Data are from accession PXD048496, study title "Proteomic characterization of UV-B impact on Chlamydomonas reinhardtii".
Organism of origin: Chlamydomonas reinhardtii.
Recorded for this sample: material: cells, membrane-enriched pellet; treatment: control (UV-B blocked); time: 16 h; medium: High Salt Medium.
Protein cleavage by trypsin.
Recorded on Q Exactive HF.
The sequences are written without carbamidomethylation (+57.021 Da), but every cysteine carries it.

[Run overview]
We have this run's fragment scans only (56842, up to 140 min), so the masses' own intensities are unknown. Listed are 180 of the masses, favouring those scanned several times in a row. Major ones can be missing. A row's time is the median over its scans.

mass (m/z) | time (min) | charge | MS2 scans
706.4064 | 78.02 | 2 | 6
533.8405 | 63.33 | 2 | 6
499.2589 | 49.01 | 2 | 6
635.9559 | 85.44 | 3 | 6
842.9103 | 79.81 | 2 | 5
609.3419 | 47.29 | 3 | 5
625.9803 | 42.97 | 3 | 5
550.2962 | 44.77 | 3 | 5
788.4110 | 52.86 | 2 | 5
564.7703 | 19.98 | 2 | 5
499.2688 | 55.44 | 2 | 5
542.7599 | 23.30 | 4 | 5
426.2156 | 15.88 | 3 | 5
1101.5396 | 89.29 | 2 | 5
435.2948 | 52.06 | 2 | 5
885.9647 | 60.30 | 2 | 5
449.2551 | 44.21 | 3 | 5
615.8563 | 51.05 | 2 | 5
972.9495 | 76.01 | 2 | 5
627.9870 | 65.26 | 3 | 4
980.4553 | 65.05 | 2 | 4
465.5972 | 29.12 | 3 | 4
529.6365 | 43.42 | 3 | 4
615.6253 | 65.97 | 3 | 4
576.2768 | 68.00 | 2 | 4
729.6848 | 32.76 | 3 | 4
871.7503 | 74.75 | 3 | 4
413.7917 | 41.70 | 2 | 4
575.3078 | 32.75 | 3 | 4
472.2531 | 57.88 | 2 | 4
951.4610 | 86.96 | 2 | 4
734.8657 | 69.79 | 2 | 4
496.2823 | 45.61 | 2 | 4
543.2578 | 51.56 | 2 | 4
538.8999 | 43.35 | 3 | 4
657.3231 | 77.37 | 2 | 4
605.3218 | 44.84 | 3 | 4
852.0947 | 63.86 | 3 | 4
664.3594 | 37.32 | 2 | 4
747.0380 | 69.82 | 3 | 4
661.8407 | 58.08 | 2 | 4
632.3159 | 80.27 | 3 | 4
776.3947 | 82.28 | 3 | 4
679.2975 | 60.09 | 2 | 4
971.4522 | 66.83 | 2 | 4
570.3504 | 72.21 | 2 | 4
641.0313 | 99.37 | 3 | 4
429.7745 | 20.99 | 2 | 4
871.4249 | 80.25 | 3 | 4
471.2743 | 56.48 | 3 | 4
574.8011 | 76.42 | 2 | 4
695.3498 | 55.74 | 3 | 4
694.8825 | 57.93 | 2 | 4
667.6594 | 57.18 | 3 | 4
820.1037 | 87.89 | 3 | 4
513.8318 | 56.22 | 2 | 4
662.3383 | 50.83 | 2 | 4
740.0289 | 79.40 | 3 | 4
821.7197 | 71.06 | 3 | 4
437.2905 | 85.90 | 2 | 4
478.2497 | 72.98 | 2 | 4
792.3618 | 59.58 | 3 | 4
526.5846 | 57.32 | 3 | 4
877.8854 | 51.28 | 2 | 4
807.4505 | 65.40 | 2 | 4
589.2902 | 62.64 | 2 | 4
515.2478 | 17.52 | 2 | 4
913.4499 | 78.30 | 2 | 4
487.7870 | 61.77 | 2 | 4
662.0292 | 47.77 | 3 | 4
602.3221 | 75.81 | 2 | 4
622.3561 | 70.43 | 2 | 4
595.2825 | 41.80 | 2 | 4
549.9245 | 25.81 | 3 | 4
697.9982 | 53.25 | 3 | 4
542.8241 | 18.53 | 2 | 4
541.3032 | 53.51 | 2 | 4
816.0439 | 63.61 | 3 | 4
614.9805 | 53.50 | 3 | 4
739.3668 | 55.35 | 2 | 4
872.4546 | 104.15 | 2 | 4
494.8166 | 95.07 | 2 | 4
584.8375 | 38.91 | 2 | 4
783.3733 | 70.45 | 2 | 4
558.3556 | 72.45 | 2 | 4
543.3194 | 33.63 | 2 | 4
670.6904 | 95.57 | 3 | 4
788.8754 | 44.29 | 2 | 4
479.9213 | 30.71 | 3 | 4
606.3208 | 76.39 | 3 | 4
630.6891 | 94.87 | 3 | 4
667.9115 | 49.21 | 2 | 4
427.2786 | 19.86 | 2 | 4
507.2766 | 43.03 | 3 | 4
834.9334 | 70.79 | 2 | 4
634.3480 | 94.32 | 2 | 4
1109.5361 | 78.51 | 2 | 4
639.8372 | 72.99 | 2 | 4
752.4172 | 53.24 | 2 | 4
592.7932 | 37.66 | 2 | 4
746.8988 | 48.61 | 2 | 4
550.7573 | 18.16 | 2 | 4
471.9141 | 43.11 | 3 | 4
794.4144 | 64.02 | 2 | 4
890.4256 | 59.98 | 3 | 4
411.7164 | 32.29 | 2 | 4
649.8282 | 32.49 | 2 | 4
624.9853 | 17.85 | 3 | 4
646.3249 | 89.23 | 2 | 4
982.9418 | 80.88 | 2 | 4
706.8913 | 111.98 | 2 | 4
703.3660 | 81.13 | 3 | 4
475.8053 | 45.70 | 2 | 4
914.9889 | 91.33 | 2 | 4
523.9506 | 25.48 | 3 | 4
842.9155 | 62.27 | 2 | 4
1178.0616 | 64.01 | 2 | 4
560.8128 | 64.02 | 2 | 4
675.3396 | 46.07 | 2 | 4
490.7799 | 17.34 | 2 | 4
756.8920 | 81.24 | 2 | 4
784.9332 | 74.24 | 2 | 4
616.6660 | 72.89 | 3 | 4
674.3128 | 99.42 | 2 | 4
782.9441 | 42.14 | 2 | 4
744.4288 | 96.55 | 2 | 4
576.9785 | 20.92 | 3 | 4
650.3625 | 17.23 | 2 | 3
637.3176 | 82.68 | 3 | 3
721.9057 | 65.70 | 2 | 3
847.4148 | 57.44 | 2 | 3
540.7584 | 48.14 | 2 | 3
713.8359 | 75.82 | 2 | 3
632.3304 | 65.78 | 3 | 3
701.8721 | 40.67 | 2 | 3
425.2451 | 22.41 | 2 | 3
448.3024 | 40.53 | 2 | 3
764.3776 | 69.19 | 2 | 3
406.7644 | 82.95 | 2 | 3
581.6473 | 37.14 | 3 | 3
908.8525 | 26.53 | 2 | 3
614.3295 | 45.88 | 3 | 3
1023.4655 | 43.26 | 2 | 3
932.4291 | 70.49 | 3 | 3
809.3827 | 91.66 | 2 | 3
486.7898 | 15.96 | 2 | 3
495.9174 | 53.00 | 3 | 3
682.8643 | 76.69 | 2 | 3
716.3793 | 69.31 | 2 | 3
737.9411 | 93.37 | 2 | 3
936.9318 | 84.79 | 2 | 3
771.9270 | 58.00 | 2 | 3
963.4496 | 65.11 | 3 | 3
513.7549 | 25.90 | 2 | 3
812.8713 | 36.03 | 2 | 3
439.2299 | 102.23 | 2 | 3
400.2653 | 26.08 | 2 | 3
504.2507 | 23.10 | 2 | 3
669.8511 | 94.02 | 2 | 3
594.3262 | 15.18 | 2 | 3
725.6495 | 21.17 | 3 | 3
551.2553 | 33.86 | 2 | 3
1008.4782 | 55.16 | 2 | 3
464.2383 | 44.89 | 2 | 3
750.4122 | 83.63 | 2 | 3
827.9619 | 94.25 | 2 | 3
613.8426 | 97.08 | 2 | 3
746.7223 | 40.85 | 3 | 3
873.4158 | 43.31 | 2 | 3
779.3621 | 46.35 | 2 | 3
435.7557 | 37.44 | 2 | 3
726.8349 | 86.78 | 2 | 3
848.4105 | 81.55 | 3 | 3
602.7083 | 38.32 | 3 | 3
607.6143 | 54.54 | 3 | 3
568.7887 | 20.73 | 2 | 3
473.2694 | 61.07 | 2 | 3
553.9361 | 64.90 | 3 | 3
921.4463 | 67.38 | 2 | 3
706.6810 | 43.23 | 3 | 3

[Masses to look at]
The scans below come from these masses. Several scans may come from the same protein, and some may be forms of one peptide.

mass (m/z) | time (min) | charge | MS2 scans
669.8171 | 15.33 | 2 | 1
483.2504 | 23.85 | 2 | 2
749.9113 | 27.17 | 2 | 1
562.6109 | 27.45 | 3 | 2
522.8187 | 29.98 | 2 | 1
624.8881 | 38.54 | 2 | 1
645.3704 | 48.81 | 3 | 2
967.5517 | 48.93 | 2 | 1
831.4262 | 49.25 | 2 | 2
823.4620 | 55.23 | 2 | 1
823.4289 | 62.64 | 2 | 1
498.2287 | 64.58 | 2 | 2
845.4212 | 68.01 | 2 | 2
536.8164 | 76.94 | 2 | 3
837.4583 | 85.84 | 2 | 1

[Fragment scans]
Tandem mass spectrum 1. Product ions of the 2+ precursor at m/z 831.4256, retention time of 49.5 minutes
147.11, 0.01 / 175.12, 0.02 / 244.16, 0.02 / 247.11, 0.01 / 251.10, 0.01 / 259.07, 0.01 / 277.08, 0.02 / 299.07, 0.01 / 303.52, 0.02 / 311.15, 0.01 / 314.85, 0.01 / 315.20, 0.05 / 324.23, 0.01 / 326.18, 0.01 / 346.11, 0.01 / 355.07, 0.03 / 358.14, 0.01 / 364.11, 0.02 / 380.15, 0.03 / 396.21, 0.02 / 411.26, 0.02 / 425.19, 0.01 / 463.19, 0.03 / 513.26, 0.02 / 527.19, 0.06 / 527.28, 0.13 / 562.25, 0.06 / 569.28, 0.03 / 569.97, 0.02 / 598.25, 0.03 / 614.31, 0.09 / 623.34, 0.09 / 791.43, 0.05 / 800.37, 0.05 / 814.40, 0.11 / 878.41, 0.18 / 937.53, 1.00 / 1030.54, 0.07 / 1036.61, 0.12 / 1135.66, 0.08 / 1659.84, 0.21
Ranking:
1. YSEM(+15.99)VVPILSPDPAK, probability 0.99
Source protein: Cytochrome f (petA, P23577)
Matched peaks: 147.11 y1 | 247.11 internal M(+15.99)V | 251.10 b2 | 259.07 internal EM(+15.99)-H2O | 277.08 internal EM(+15.99) | 315.20 y3 | 324.23 internal PIL | 346.11 internal SEM(+15.99)-H2O | 364.11 internal SEM(+15.99) | 380.15 b3 | 411.26 internal PILS | 463.19 internal SEM(+15.99)V | 527.19 b4 | 527.28 y5 | 562.25 b5-CH4SO | 614.31 y6 | 623.34 internal PILSPD | 937.53 y9 | 1030.54 b9-H2O | 1036.61 y10 | 1135.66 y11

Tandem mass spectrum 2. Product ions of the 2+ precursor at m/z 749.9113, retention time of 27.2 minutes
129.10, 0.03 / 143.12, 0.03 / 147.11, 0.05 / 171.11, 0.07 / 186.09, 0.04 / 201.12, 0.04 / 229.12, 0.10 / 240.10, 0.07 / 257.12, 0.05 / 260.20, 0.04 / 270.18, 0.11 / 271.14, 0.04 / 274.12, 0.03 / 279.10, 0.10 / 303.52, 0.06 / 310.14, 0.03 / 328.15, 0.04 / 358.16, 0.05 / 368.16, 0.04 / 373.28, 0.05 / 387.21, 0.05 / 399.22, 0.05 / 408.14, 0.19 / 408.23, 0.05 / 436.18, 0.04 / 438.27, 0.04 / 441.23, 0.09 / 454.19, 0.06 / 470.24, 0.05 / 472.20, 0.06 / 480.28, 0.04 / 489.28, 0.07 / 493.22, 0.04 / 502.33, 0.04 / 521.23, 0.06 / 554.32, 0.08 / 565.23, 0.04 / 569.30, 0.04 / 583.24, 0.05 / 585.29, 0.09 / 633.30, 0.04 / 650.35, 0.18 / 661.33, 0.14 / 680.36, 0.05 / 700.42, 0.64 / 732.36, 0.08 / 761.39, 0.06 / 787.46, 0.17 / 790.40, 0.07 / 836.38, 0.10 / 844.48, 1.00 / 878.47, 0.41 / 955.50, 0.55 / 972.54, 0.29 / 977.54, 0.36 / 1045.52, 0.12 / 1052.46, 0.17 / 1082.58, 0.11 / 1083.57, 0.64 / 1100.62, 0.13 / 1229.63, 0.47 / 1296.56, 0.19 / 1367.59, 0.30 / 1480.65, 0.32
Ranking:
1. GLVEQQGSPTEIIK, probability 0.99
Source protein: Chloroplast ATP-binding protein (Sabc, Q6QJE1)
Matched peaks: 129.10 y1-H2O | 143.12 a2 | 147.11 y1 | 171.11 b2 | 186.09 internal QG | 201.12 internal VE-CO | 229.12 internal VE | 257.12 internal QQ | 260.20 y2 | 270.18 b3 | 310.14 internal PTE-H2O | 328.15 internal PTE | 373.28 y3 | 399.22 b4 | 441.23 internal PTEI | 502.33 y4 | 700.42 y6 | 787.46 y7 | 844.48 y8 | 955.50 y9-NH3 | 972.54 y9 | 1082.58 y10-H2O | 1083.57 y10-NH3 | 1100.62 y10 | 1229.63 y11

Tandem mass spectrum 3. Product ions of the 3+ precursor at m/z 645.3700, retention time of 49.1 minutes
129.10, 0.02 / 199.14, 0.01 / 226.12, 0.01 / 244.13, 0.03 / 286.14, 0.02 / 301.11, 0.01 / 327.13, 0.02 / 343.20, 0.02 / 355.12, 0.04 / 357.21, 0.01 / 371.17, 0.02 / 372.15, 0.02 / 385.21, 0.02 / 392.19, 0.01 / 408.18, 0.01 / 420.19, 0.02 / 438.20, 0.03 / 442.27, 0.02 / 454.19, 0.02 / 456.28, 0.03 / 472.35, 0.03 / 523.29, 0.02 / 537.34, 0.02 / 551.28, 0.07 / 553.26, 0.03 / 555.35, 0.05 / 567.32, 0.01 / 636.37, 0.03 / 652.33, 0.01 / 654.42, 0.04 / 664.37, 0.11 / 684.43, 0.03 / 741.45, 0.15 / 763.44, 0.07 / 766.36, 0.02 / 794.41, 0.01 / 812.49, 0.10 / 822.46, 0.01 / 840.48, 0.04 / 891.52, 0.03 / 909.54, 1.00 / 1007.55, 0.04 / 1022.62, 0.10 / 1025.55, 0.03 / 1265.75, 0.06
Ranking:
1. ANGEVVVDKIPAGPDLIVK, probability 0.90
Source protein: Cytochrome f (petA, P23577)
Matched peaks: 129.10 y1-H2O | 199.14 internal VV | 226.12 internal PAG | 244.13 internal DK | 286.14 internal GEV | 301.11 internal NGE | 343.20 internal VDK | 355.12 b4-NH3 | 357.21 internal DKI | 372.15 b4 | 385.21 internal GEVV | 438.20 internal PAGPD | 442.27 internal VVDK | 454.19 b5-NH3 | 456.28 internal VDKI | 472.35 y4 | 551.28 internal PAGPDL | 553.26 b6-NH3 | 652.33 b7-NH3 | 684.43 y6 | 741.45 y7 | 766.36 b8-H2O | 812.49 y8 | 891.52 y9-H2O | 909.54 y9 | 1007.55 b10-H2O | 1022.62 y10 | 1025.55 b10 | 1265.75 y12

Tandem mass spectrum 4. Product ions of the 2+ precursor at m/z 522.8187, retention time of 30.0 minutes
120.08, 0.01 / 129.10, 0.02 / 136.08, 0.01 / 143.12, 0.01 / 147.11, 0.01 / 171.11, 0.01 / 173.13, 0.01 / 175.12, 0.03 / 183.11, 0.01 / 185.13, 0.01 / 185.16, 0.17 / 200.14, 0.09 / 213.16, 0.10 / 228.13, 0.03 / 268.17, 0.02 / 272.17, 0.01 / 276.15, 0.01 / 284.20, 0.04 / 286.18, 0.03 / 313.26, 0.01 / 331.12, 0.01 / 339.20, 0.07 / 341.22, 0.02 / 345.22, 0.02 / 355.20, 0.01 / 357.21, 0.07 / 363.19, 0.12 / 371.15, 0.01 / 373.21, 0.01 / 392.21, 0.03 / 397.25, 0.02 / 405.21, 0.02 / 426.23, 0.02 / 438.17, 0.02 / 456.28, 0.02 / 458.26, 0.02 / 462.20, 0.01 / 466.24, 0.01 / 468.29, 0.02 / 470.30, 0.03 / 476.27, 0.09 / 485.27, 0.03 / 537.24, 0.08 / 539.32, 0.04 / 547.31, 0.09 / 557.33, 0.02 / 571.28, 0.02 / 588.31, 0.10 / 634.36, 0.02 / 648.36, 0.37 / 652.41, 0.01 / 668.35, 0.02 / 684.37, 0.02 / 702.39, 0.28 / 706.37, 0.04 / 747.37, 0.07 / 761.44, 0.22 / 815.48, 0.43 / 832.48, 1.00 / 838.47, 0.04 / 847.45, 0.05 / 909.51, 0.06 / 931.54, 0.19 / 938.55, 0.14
Ranking:
1. IVAITALSEK, probability 0.99
Source protein: Cytochrome f (petA, P23577)
Matched peaks: 129.10 y1-H2O | 147.11 y1 | 185.13 internal AI | 185.16 a2 | 213.16 b2 | 268.17 internal AIT-H2O | 276.15 y2 | 284.20 b3 | 286.18 internal AIT | 357.21 internal AITA | 363.19 y3 | 373.21 internal TALS | 458.26 y4-H2O | 476.27 y4 | 547.31 y5 | 648.36 y6 | 761.44 y7 | 832.48 y8 | 931.54 y9
Another precursor seems to contribute: VASGDASAADALAAHLK, 3+, precursor 523.27. Ions: 171.11 b2 | 397.25 y3 | 468.29 y4 | 652.41 y6 | 838.47 y8

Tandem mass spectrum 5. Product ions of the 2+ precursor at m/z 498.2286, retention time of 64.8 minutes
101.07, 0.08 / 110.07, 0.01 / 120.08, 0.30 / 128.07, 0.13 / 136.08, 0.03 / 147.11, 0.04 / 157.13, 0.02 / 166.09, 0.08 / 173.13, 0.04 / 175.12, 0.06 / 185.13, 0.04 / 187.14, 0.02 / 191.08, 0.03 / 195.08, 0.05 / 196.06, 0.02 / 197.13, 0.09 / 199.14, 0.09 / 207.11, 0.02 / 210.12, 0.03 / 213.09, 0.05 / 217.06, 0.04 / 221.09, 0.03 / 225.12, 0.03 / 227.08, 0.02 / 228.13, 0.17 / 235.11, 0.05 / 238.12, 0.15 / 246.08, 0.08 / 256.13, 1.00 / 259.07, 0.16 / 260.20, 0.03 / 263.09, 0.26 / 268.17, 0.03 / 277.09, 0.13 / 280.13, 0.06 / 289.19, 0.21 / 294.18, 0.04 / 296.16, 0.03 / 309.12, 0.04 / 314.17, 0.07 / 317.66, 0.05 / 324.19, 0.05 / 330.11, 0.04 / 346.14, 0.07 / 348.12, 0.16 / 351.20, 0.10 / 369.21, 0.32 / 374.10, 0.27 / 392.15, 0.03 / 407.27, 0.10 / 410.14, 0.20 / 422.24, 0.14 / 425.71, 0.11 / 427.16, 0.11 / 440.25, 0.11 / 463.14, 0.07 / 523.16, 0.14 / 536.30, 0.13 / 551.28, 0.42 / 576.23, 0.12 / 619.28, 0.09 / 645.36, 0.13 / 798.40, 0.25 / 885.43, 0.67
Ranking:
1. (+27.99)-VQLAEM(+15.99)NF, probability 0.85
Source protein: Cytochrome f (petA, P23577)
Matched peaks: 101.07 Imm-Q | 120.08 Imm-F | 128.07 b1 | 157.13 internal LA-CO | 166.09 y1 | 185.13 internal LA | 228.13 a2 | 238.12 b2-H2O | 256.13 b2 | 259.07 internal EM(+15.99)-H2O | 277.09 internal EM(+15.99) | 280.13 y2 | 296.16 internal LAE-H2O | 314.17 internal LAE | 330.11 internal AEM(+15.99)-H2O | 348.12 internal AEM(+15.99) | 351.20 b3-H2O | 369.21 b3 | 410.14 y3-NH3 | 422.24 b4-H2O | 427.16 y3 | 440.25 b4 | 551.28 b5-H2O

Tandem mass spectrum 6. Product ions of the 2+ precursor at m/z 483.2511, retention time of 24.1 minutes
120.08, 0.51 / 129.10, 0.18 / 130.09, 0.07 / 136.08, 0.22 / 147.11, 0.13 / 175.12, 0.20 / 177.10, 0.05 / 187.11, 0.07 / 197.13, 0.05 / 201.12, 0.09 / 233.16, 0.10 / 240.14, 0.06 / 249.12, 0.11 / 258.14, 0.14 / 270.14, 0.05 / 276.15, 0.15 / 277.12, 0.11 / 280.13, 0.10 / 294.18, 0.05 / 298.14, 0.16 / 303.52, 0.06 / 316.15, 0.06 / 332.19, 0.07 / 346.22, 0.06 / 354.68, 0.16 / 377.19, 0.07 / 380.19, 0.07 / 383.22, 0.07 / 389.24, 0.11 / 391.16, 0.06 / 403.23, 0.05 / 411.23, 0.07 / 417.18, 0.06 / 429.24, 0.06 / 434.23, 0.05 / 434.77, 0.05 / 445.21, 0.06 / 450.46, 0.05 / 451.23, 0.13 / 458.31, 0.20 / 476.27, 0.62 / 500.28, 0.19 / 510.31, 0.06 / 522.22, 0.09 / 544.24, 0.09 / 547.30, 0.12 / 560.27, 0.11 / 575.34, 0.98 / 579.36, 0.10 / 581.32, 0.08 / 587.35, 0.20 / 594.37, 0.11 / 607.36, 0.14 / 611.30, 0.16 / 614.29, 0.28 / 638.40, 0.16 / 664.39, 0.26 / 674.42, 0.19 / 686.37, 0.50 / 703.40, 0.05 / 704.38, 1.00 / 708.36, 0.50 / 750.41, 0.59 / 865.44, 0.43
Ranking:
1. GGFEVSIEK, probability 0.99
Source protein: Cytochrome f (petA, P23577)
Matched peaks: 120.08 Imm-F | 129.10 y1-H2O | 130.09 y1-NH3 | 147.11 y1 | 258.14 y2-H2O | 276.15 y2 | 298.14 internal EVS-H2O | 316.15 internal EVS | 389.24 y3 | 391.16 b4 | 429.24 internal EVSI | 476.27 y4 | 575.34 y5 | 686.37 y6-H2O | 704.38 y6

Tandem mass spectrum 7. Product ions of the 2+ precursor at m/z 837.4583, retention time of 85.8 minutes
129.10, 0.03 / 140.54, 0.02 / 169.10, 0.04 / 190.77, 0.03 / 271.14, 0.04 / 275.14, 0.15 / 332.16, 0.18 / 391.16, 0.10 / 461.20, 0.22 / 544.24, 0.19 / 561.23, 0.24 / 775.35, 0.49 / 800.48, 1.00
Ranking:
1. (+27.99)-FVGETNVVPATSLLAK, probability 0.40
Source protein: Chloroplast ATP-binding protein (Sabc, Q6QJE1), if the peptide is right
Matched peaks: 129.10 y1-H2O | 169.10 internal PA | 275.14 b2 | 332.16 b3 | 461.20 b4 | 544.24 b5-H2O | 775.35 b7 | 800.48 y8

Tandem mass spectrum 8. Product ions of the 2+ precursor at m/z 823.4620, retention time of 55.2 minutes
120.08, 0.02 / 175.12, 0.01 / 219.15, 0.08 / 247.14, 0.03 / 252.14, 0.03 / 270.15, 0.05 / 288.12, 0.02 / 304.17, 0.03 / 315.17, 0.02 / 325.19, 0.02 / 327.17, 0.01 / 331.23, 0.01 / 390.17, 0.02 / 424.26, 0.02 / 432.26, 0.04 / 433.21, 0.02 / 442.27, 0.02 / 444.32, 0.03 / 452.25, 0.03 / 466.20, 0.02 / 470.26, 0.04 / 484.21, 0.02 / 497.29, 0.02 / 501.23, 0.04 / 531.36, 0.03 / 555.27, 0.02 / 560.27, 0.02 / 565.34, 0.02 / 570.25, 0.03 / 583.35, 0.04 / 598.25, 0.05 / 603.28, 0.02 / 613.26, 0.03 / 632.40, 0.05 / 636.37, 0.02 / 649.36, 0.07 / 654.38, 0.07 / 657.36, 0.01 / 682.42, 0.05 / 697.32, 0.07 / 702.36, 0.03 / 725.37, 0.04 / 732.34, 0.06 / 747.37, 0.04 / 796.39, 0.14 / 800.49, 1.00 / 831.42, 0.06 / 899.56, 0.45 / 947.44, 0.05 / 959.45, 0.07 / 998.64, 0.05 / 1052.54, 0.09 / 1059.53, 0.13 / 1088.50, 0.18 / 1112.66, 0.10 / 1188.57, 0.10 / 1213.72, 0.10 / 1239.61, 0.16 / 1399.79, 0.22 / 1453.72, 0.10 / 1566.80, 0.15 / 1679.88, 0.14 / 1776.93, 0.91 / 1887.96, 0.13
Ranking:
1. FVGETNVVPATSLLAK, probability 0.99
Source protein: Chloroplast ATP-binding protein (Sabc, Q6QJE1)
Matched peaks: 120.08 Imm-F | 219.15 a2 | 247.14 b2 | 288.12 internal GET | 304.17 b3 | 315.17 internal TNV | 331.23 y3 | 433.21 b4 | 444.32 y4 | 470.26 internal PATSL | 531.36 y5 | 632.40 y6 | 747.37 b7 | 800.49 y8 | 899.56 y9 | 1112.66 y11 | 1213.72 y12 | 1399.79 y14

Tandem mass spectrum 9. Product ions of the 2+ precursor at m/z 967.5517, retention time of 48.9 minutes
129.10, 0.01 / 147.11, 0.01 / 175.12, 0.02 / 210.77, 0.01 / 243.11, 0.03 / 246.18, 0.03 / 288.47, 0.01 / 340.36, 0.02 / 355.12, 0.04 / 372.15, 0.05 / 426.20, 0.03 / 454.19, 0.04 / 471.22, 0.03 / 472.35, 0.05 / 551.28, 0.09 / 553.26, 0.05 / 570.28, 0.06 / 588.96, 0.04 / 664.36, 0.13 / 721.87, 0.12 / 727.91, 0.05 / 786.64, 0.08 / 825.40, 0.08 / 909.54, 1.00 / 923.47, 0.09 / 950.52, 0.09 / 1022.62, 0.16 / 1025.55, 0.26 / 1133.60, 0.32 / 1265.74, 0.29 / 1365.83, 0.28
Same neutral mass as scan 3, in a different charge state and at about the same time. Recurring here: scan 3's b4, b10, y4, y9, y10 and y12.
Ranking:
1. ANGEVVVDKIPAGPDLIVK, probability 0.99
Source protein: Cytochrome f (petA, P23577)
Matched peaks: 129.10 y1-H2O | 147.11 y1 | 243.11 b3 | 246.18 y2 | 355.12 b4-NH3 | 372.15 b4 | 454.19 b5-NH3 | 471.22 b5 | 472.35 y4 | 551.28 internal PAGPDL | 553.26 b6-NH3 | 570.28 b6 | 909.54 y9 | 1022.62 y10 | 1025.55 b10 | 1265.74 y12

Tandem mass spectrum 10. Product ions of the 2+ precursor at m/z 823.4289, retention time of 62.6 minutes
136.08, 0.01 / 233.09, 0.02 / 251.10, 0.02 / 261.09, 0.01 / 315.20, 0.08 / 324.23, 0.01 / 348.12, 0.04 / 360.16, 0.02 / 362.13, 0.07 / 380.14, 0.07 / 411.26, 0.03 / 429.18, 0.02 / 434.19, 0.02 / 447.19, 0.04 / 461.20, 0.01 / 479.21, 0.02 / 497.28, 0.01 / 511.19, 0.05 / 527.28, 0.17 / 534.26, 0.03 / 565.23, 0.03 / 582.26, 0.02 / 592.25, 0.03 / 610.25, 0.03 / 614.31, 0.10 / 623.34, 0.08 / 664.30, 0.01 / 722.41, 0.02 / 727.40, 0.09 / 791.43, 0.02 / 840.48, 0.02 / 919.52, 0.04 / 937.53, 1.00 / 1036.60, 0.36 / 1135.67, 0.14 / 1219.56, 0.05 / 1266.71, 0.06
Relative to scan 1, the neutral mass is about 15.99 Da lighter. The peaks in common include that scan's b2, b3, y3, y5, y6, y9, y10 and y11. Shifted by that mass: that scan's b4 to 511.19.
Ranking:
1. YSEMVVPILSPDPAK, probability 0.99
Source protein: Cytochrome f (petA, P23577)
Matched peaks: 136.08 Imm-Y | 233.09 b2-H2O | 251.10 b2 | 261.09 internal EM | 315.20 y3 | 324.23 internal PIL | 348.12 internal SEM | 360.16 internal EMV | 362.13 b3-H2O | 380.14 b3 | 411.26 internal PILS | 447.19 internal SEMV | 511.19 b4 | 527.28 y5 | 582.26 a5 | 592.25 b5-H2O | 610.25 b5 | 614.31 y6 | 623.34 internal PILSPD | 727.40 y7 | 840.48 y8 | 919.52 y9-H2O | 937.53 y9 | 1036.60 y10 | 1135.67 y11 | 1266.71 y12

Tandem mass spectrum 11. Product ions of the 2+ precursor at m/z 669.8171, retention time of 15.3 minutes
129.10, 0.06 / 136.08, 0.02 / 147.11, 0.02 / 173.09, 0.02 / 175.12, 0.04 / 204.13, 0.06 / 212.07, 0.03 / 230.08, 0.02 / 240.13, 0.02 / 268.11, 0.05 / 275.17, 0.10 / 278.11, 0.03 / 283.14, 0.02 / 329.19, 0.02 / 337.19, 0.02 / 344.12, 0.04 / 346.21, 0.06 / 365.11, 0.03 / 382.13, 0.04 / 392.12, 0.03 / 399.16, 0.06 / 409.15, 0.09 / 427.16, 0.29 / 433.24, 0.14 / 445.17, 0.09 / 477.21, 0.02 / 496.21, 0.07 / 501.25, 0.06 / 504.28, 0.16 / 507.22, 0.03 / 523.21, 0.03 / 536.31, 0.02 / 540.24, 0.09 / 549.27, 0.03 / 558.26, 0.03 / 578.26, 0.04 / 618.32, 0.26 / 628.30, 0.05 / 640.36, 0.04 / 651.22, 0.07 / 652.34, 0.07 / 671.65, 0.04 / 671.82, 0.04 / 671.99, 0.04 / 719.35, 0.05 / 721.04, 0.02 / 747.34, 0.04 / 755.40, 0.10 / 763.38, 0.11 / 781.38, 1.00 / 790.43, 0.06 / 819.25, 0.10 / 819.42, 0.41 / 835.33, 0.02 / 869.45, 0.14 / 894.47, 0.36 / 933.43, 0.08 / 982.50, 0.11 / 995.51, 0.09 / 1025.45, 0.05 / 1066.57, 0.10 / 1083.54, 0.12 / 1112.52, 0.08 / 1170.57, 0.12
Ranking:
1. (+27.99)-SNNTIYNASAAGK, probability 0.90
Source protein: Cytochrome f (petA, P23577)
Matched peaks: 129.10 y1-H2O | 136.08 Imm-Y | 147.11 y1 | 204.13 y2 | 212.07 b2-H2O | 230.08 b2 | 275.17 y3 | 278.11 internal YN | 344.12 b3 | 346.21 y4 | 427.16 b4-H2O | 433.24 y5 | 445.17 b4 | 504.28 y6 | 540.24 b5-H2O | 618.32 y7 | 763.38 y8-H2O | 781.38 y8 | 894.47 y9 | 995.51 y10

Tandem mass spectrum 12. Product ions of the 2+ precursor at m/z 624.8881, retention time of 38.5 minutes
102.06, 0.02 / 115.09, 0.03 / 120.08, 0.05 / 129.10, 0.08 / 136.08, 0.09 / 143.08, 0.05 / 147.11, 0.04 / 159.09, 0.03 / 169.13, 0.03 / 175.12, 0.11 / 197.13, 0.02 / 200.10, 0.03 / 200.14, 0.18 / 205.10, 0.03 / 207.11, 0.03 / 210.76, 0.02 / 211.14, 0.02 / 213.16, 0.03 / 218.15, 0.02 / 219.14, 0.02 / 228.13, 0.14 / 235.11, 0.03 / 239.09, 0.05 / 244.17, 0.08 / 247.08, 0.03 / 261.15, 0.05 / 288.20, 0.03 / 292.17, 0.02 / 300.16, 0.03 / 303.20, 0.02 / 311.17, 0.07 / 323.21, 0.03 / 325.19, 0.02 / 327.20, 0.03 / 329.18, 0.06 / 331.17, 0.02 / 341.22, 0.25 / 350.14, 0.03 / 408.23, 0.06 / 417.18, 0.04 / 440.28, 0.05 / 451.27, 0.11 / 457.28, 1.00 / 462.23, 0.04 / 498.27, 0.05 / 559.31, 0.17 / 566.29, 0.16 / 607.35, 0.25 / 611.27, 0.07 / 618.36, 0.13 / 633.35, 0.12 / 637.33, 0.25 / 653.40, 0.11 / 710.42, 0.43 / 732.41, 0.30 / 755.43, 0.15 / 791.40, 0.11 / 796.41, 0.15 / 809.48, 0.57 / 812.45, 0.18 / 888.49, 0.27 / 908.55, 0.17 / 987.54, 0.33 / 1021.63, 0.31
Ranking:
1. NILVVGPVPGK(+27.99)K, probability 0.90
Source protein: Cytochrome f (petA, P23577)
Matched peaks: 129.10 y1-H2O | 147.11 y1 | 169.13 internal PV-CO | 197.13 internal PV | 200.14 a2 | 213.16 internal LV | 228.13 b2 | 303.20 y2 | 311.17 internal PGK(+27.99) | 323.21 b3-H2O | 327.20 y6^2+ | 341.22 b3 | 440.28 b4 | 457.28 y4 | 653.40 y6 | 710.42 y7 | 809.48 y8 | 908.55 y9 | 1021.63 y10

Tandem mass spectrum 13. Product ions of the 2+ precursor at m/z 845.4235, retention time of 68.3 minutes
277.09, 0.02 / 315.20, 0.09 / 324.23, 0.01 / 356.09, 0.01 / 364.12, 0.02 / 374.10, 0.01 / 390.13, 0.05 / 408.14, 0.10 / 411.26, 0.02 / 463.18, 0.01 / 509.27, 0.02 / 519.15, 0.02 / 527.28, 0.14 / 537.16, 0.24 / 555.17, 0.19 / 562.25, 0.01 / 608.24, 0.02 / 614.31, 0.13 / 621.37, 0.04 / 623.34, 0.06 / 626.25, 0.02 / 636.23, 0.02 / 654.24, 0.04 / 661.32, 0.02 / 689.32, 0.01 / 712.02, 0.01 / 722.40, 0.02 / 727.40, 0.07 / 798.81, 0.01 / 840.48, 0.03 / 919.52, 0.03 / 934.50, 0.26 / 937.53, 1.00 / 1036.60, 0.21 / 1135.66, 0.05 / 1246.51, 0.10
Compared with scan 1, the neutral mass is about 28.00 Da heavier. Shared peaks include that scan's y3, y5, y6, y9, y10 and y11. Moved by the same mass: that scan's b3 to 408.14, b4 to 555.17.
Ranking:
1. (+27.99)-YSEM(+15.99)VVPILSPDPAK, probability 0.85
Source protein: Cytochrome f (petA, P23577)
Matched peaks: 277.09 internal EM(+15.99) | 315.20 y3 | 324.23 internal PIL | 364.12 internal SEM(+15.99) | 390.13 b3-H2O | 408.14 b3 | 411.26 internal PILS | 463.18 internal SEM(+15.99)V | 509.27 y5-H2O | 527.28 y5 | 537.16 b4-H2O | 555.17 b4 | 614.31 y6 | 623.34 internal PILSPD | 626.25 a5 | 636.23 b5-H2O | 654.24 b5 | 727.40 y7 | 840.48 y8 | 919.52 y9-H2O | 937.53 y9 | 1036.60 y10 | 1135.66 y11

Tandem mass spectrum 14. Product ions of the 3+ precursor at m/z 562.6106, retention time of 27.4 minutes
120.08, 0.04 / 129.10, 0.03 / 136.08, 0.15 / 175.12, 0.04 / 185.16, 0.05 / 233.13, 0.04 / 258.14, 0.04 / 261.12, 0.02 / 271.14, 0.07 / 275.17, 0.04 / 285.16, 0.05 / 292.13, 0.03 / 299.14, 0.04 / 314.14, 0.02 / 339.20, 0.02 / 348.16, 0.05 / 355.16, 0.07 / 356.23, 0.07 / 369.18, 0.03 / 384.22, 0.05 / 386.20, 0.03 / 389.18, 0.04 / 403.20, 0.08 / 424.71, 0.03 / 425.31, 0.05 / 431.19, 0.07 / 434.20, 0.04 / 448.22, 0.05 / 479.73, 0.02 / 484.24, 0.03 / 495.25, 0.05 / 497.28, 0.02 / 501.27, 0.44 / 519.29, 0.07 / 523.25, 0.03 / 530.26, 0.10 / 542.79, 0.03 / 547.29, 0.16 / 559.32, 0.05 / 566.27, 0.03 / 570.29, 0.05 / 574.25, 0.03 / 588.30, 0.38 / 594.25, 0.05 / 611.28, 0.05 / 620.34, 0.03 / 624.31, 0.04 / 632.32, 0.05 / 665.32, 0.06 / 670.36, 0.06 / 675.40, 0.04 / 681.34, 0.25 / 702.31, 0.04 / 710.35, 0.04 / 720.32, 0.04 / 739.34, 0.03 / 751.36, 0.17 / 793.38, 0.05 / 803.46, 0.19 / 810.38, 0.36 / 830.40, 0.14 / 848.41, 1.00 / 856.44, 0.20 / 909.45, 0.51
Ranking:
1. VGNLYYQPYSPEQK, probability 0.99
Source protein: Cytochrome f (petA, P23577)
Matched peaks: 129.10 a2 | 136.08 Imm-Y | 233.13 internal PY-CO | 258.14 y2-NH3 | 261.12 internal PY | 271.14 b3 | 275.17 y2 | 285.16 internal GNL | 292.13 internal YQ | 314.14 internal SPE | 348.16 internal PYS | 355.16 internal PEQ | 356.23 a4 | 384.22 b4 | 386.20 y3-H2O | 389.18 internal YQP | 424.71 y7^2+ | 448.22 internal GNLY | 479.73 y8-H2O^2+ | 484.24 y4-NH3 | 501.27 y4 | 519.29 a5 | 530.26 b5-NH3 | 547.29 b5 | 570.29 y5-H2O | 574.25 internal PYSPE | 588.30 y5 | 702.31 internal PYSPEQ | 710.35 b6 | 751.36 y6 | 830.40 y7-H2O | 848.41 y7

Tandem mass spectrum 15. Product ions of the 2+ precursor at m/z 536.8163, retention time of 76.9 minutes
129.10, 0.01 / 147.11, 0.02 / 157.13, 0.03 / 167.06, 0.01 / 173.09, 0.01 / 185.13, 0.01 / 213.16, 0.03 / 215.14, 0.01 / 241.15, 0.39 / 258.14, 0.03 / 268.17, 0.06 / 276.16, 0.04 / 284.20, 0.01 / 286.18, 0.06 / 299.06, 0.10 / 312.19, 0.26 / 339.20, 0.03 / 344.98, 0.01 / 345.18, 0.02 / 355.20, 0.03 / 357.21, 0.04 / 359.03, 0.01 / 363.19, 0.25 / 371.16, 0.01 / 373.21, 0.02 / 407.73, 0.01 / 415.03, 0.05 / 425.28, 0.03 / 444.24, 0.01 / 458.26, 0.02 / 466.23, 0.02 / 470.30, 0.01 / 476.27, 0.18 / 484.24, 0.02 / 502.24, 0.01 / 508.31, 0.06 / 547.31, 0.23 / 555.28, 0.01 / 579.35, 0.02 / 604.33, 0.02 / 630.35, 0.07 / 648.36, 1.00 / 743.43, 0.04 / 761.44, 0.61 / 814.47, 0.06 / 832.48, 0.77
Compared with scan 4, the neutral mass is about 28.00 Da heavier. Recurring here: that scan's y1, y2, y3, y4, y5, y6, y7 and y8. Moved by the same mass: that scan's b2 to 241.15, b3 to 312.19.
Ranking:
1. (+27.99)-IVAITALSEK, probability 0.80
Source protein: Cytochrome f (petA, P23577), if the peptide is right
Matched peaks: 129.10 y1-H2O | 147.11 y1 | 157.13 internal AI-CO | 173.09 internal TA | 185.13 internal AI | 213.16 a2 | 215.14 internal IT | 241.15 b2 | 258.14 y2-H2O | 268.17 internal AIT-H2O | 276.16 y2 | 284.20 a3 | 286.18 internal AIT | 312.19 b3 | 345.18 y3-H2O | 357.21 internal AITA | 363.19 y3 | 373.21 internal TALS | 407.73 y8-H2O^2+ | 425.28 b4 | 458.26 y4-H2O | 476.27 y4 | 508.31 b5-H2O | 547.31 y5 | 579.35 b6-H2O | 630.35 y6-H2O | 648.36 y6 | 743.43 y7-H2O | 761.44 y7 | 814.47 y8-H2O | 832.48 y8

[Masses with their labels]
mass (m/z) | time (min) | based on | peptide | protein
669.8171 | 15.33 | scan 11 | (+27.99)-SNNTIYNASAAGK | petA
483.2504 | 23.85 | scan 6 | GGFEVSIEK | petA
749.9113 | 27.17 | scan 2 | GLVEQQGSPTEIIK | Sabc
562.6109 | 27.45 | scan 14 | VGNLYYQPYSPEQK | petA
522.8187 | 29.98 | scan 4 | IVAITALSEK | petA
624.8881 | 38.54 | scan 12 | NILVVGPVPGK(+27.99)K | petA
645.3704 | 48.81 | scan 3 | ANGEVVVDKIPAGPDLIVK | petA
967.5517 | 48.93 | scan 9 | ANGEVVVDKIPAGPDLIVK | petA
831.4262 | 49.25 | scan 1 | YSEM(+15.99)VVPILSPDPAK | petA
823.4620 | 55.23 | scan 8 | FVGETNVVPATSLLAK | Sabc
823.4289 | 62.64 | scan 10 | YSEMVVPILSPDPAK | petA
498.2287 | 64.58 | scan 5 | (+27.99)-VQLAEM(+15.99)NF | petA
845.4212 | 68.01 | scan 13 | (+27.99)-YSEM(+15.99)VVPILSPDPAK | petA
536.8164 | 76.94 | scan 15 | (+27.99)-IVAITALSEK (uncertain) | petA, if the peptide is right
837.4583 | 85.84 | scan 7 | (+27.99)-FVGETNVVPATSLLAK (only a guess) | Sabc, if the peptide is right

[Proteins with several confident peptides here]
- Scans 1, 3, 4, 5, 6, 9, 10, 11, 12, 13 and 14: 8 peptides of Cytochrome f (petA, P23577). These scans cover residues 128-168, 197-219, 221-248 and 310-317 of its 317 residues. Scan 15 may belong here too.
- Scans 2 and 8: 2 peptides of Chloroplast ATP-binding protein (Sabc, Q6QJE1). These scans cover residues 321-334 and 344-359 of its 465 residues. Scan 7 may belong here too.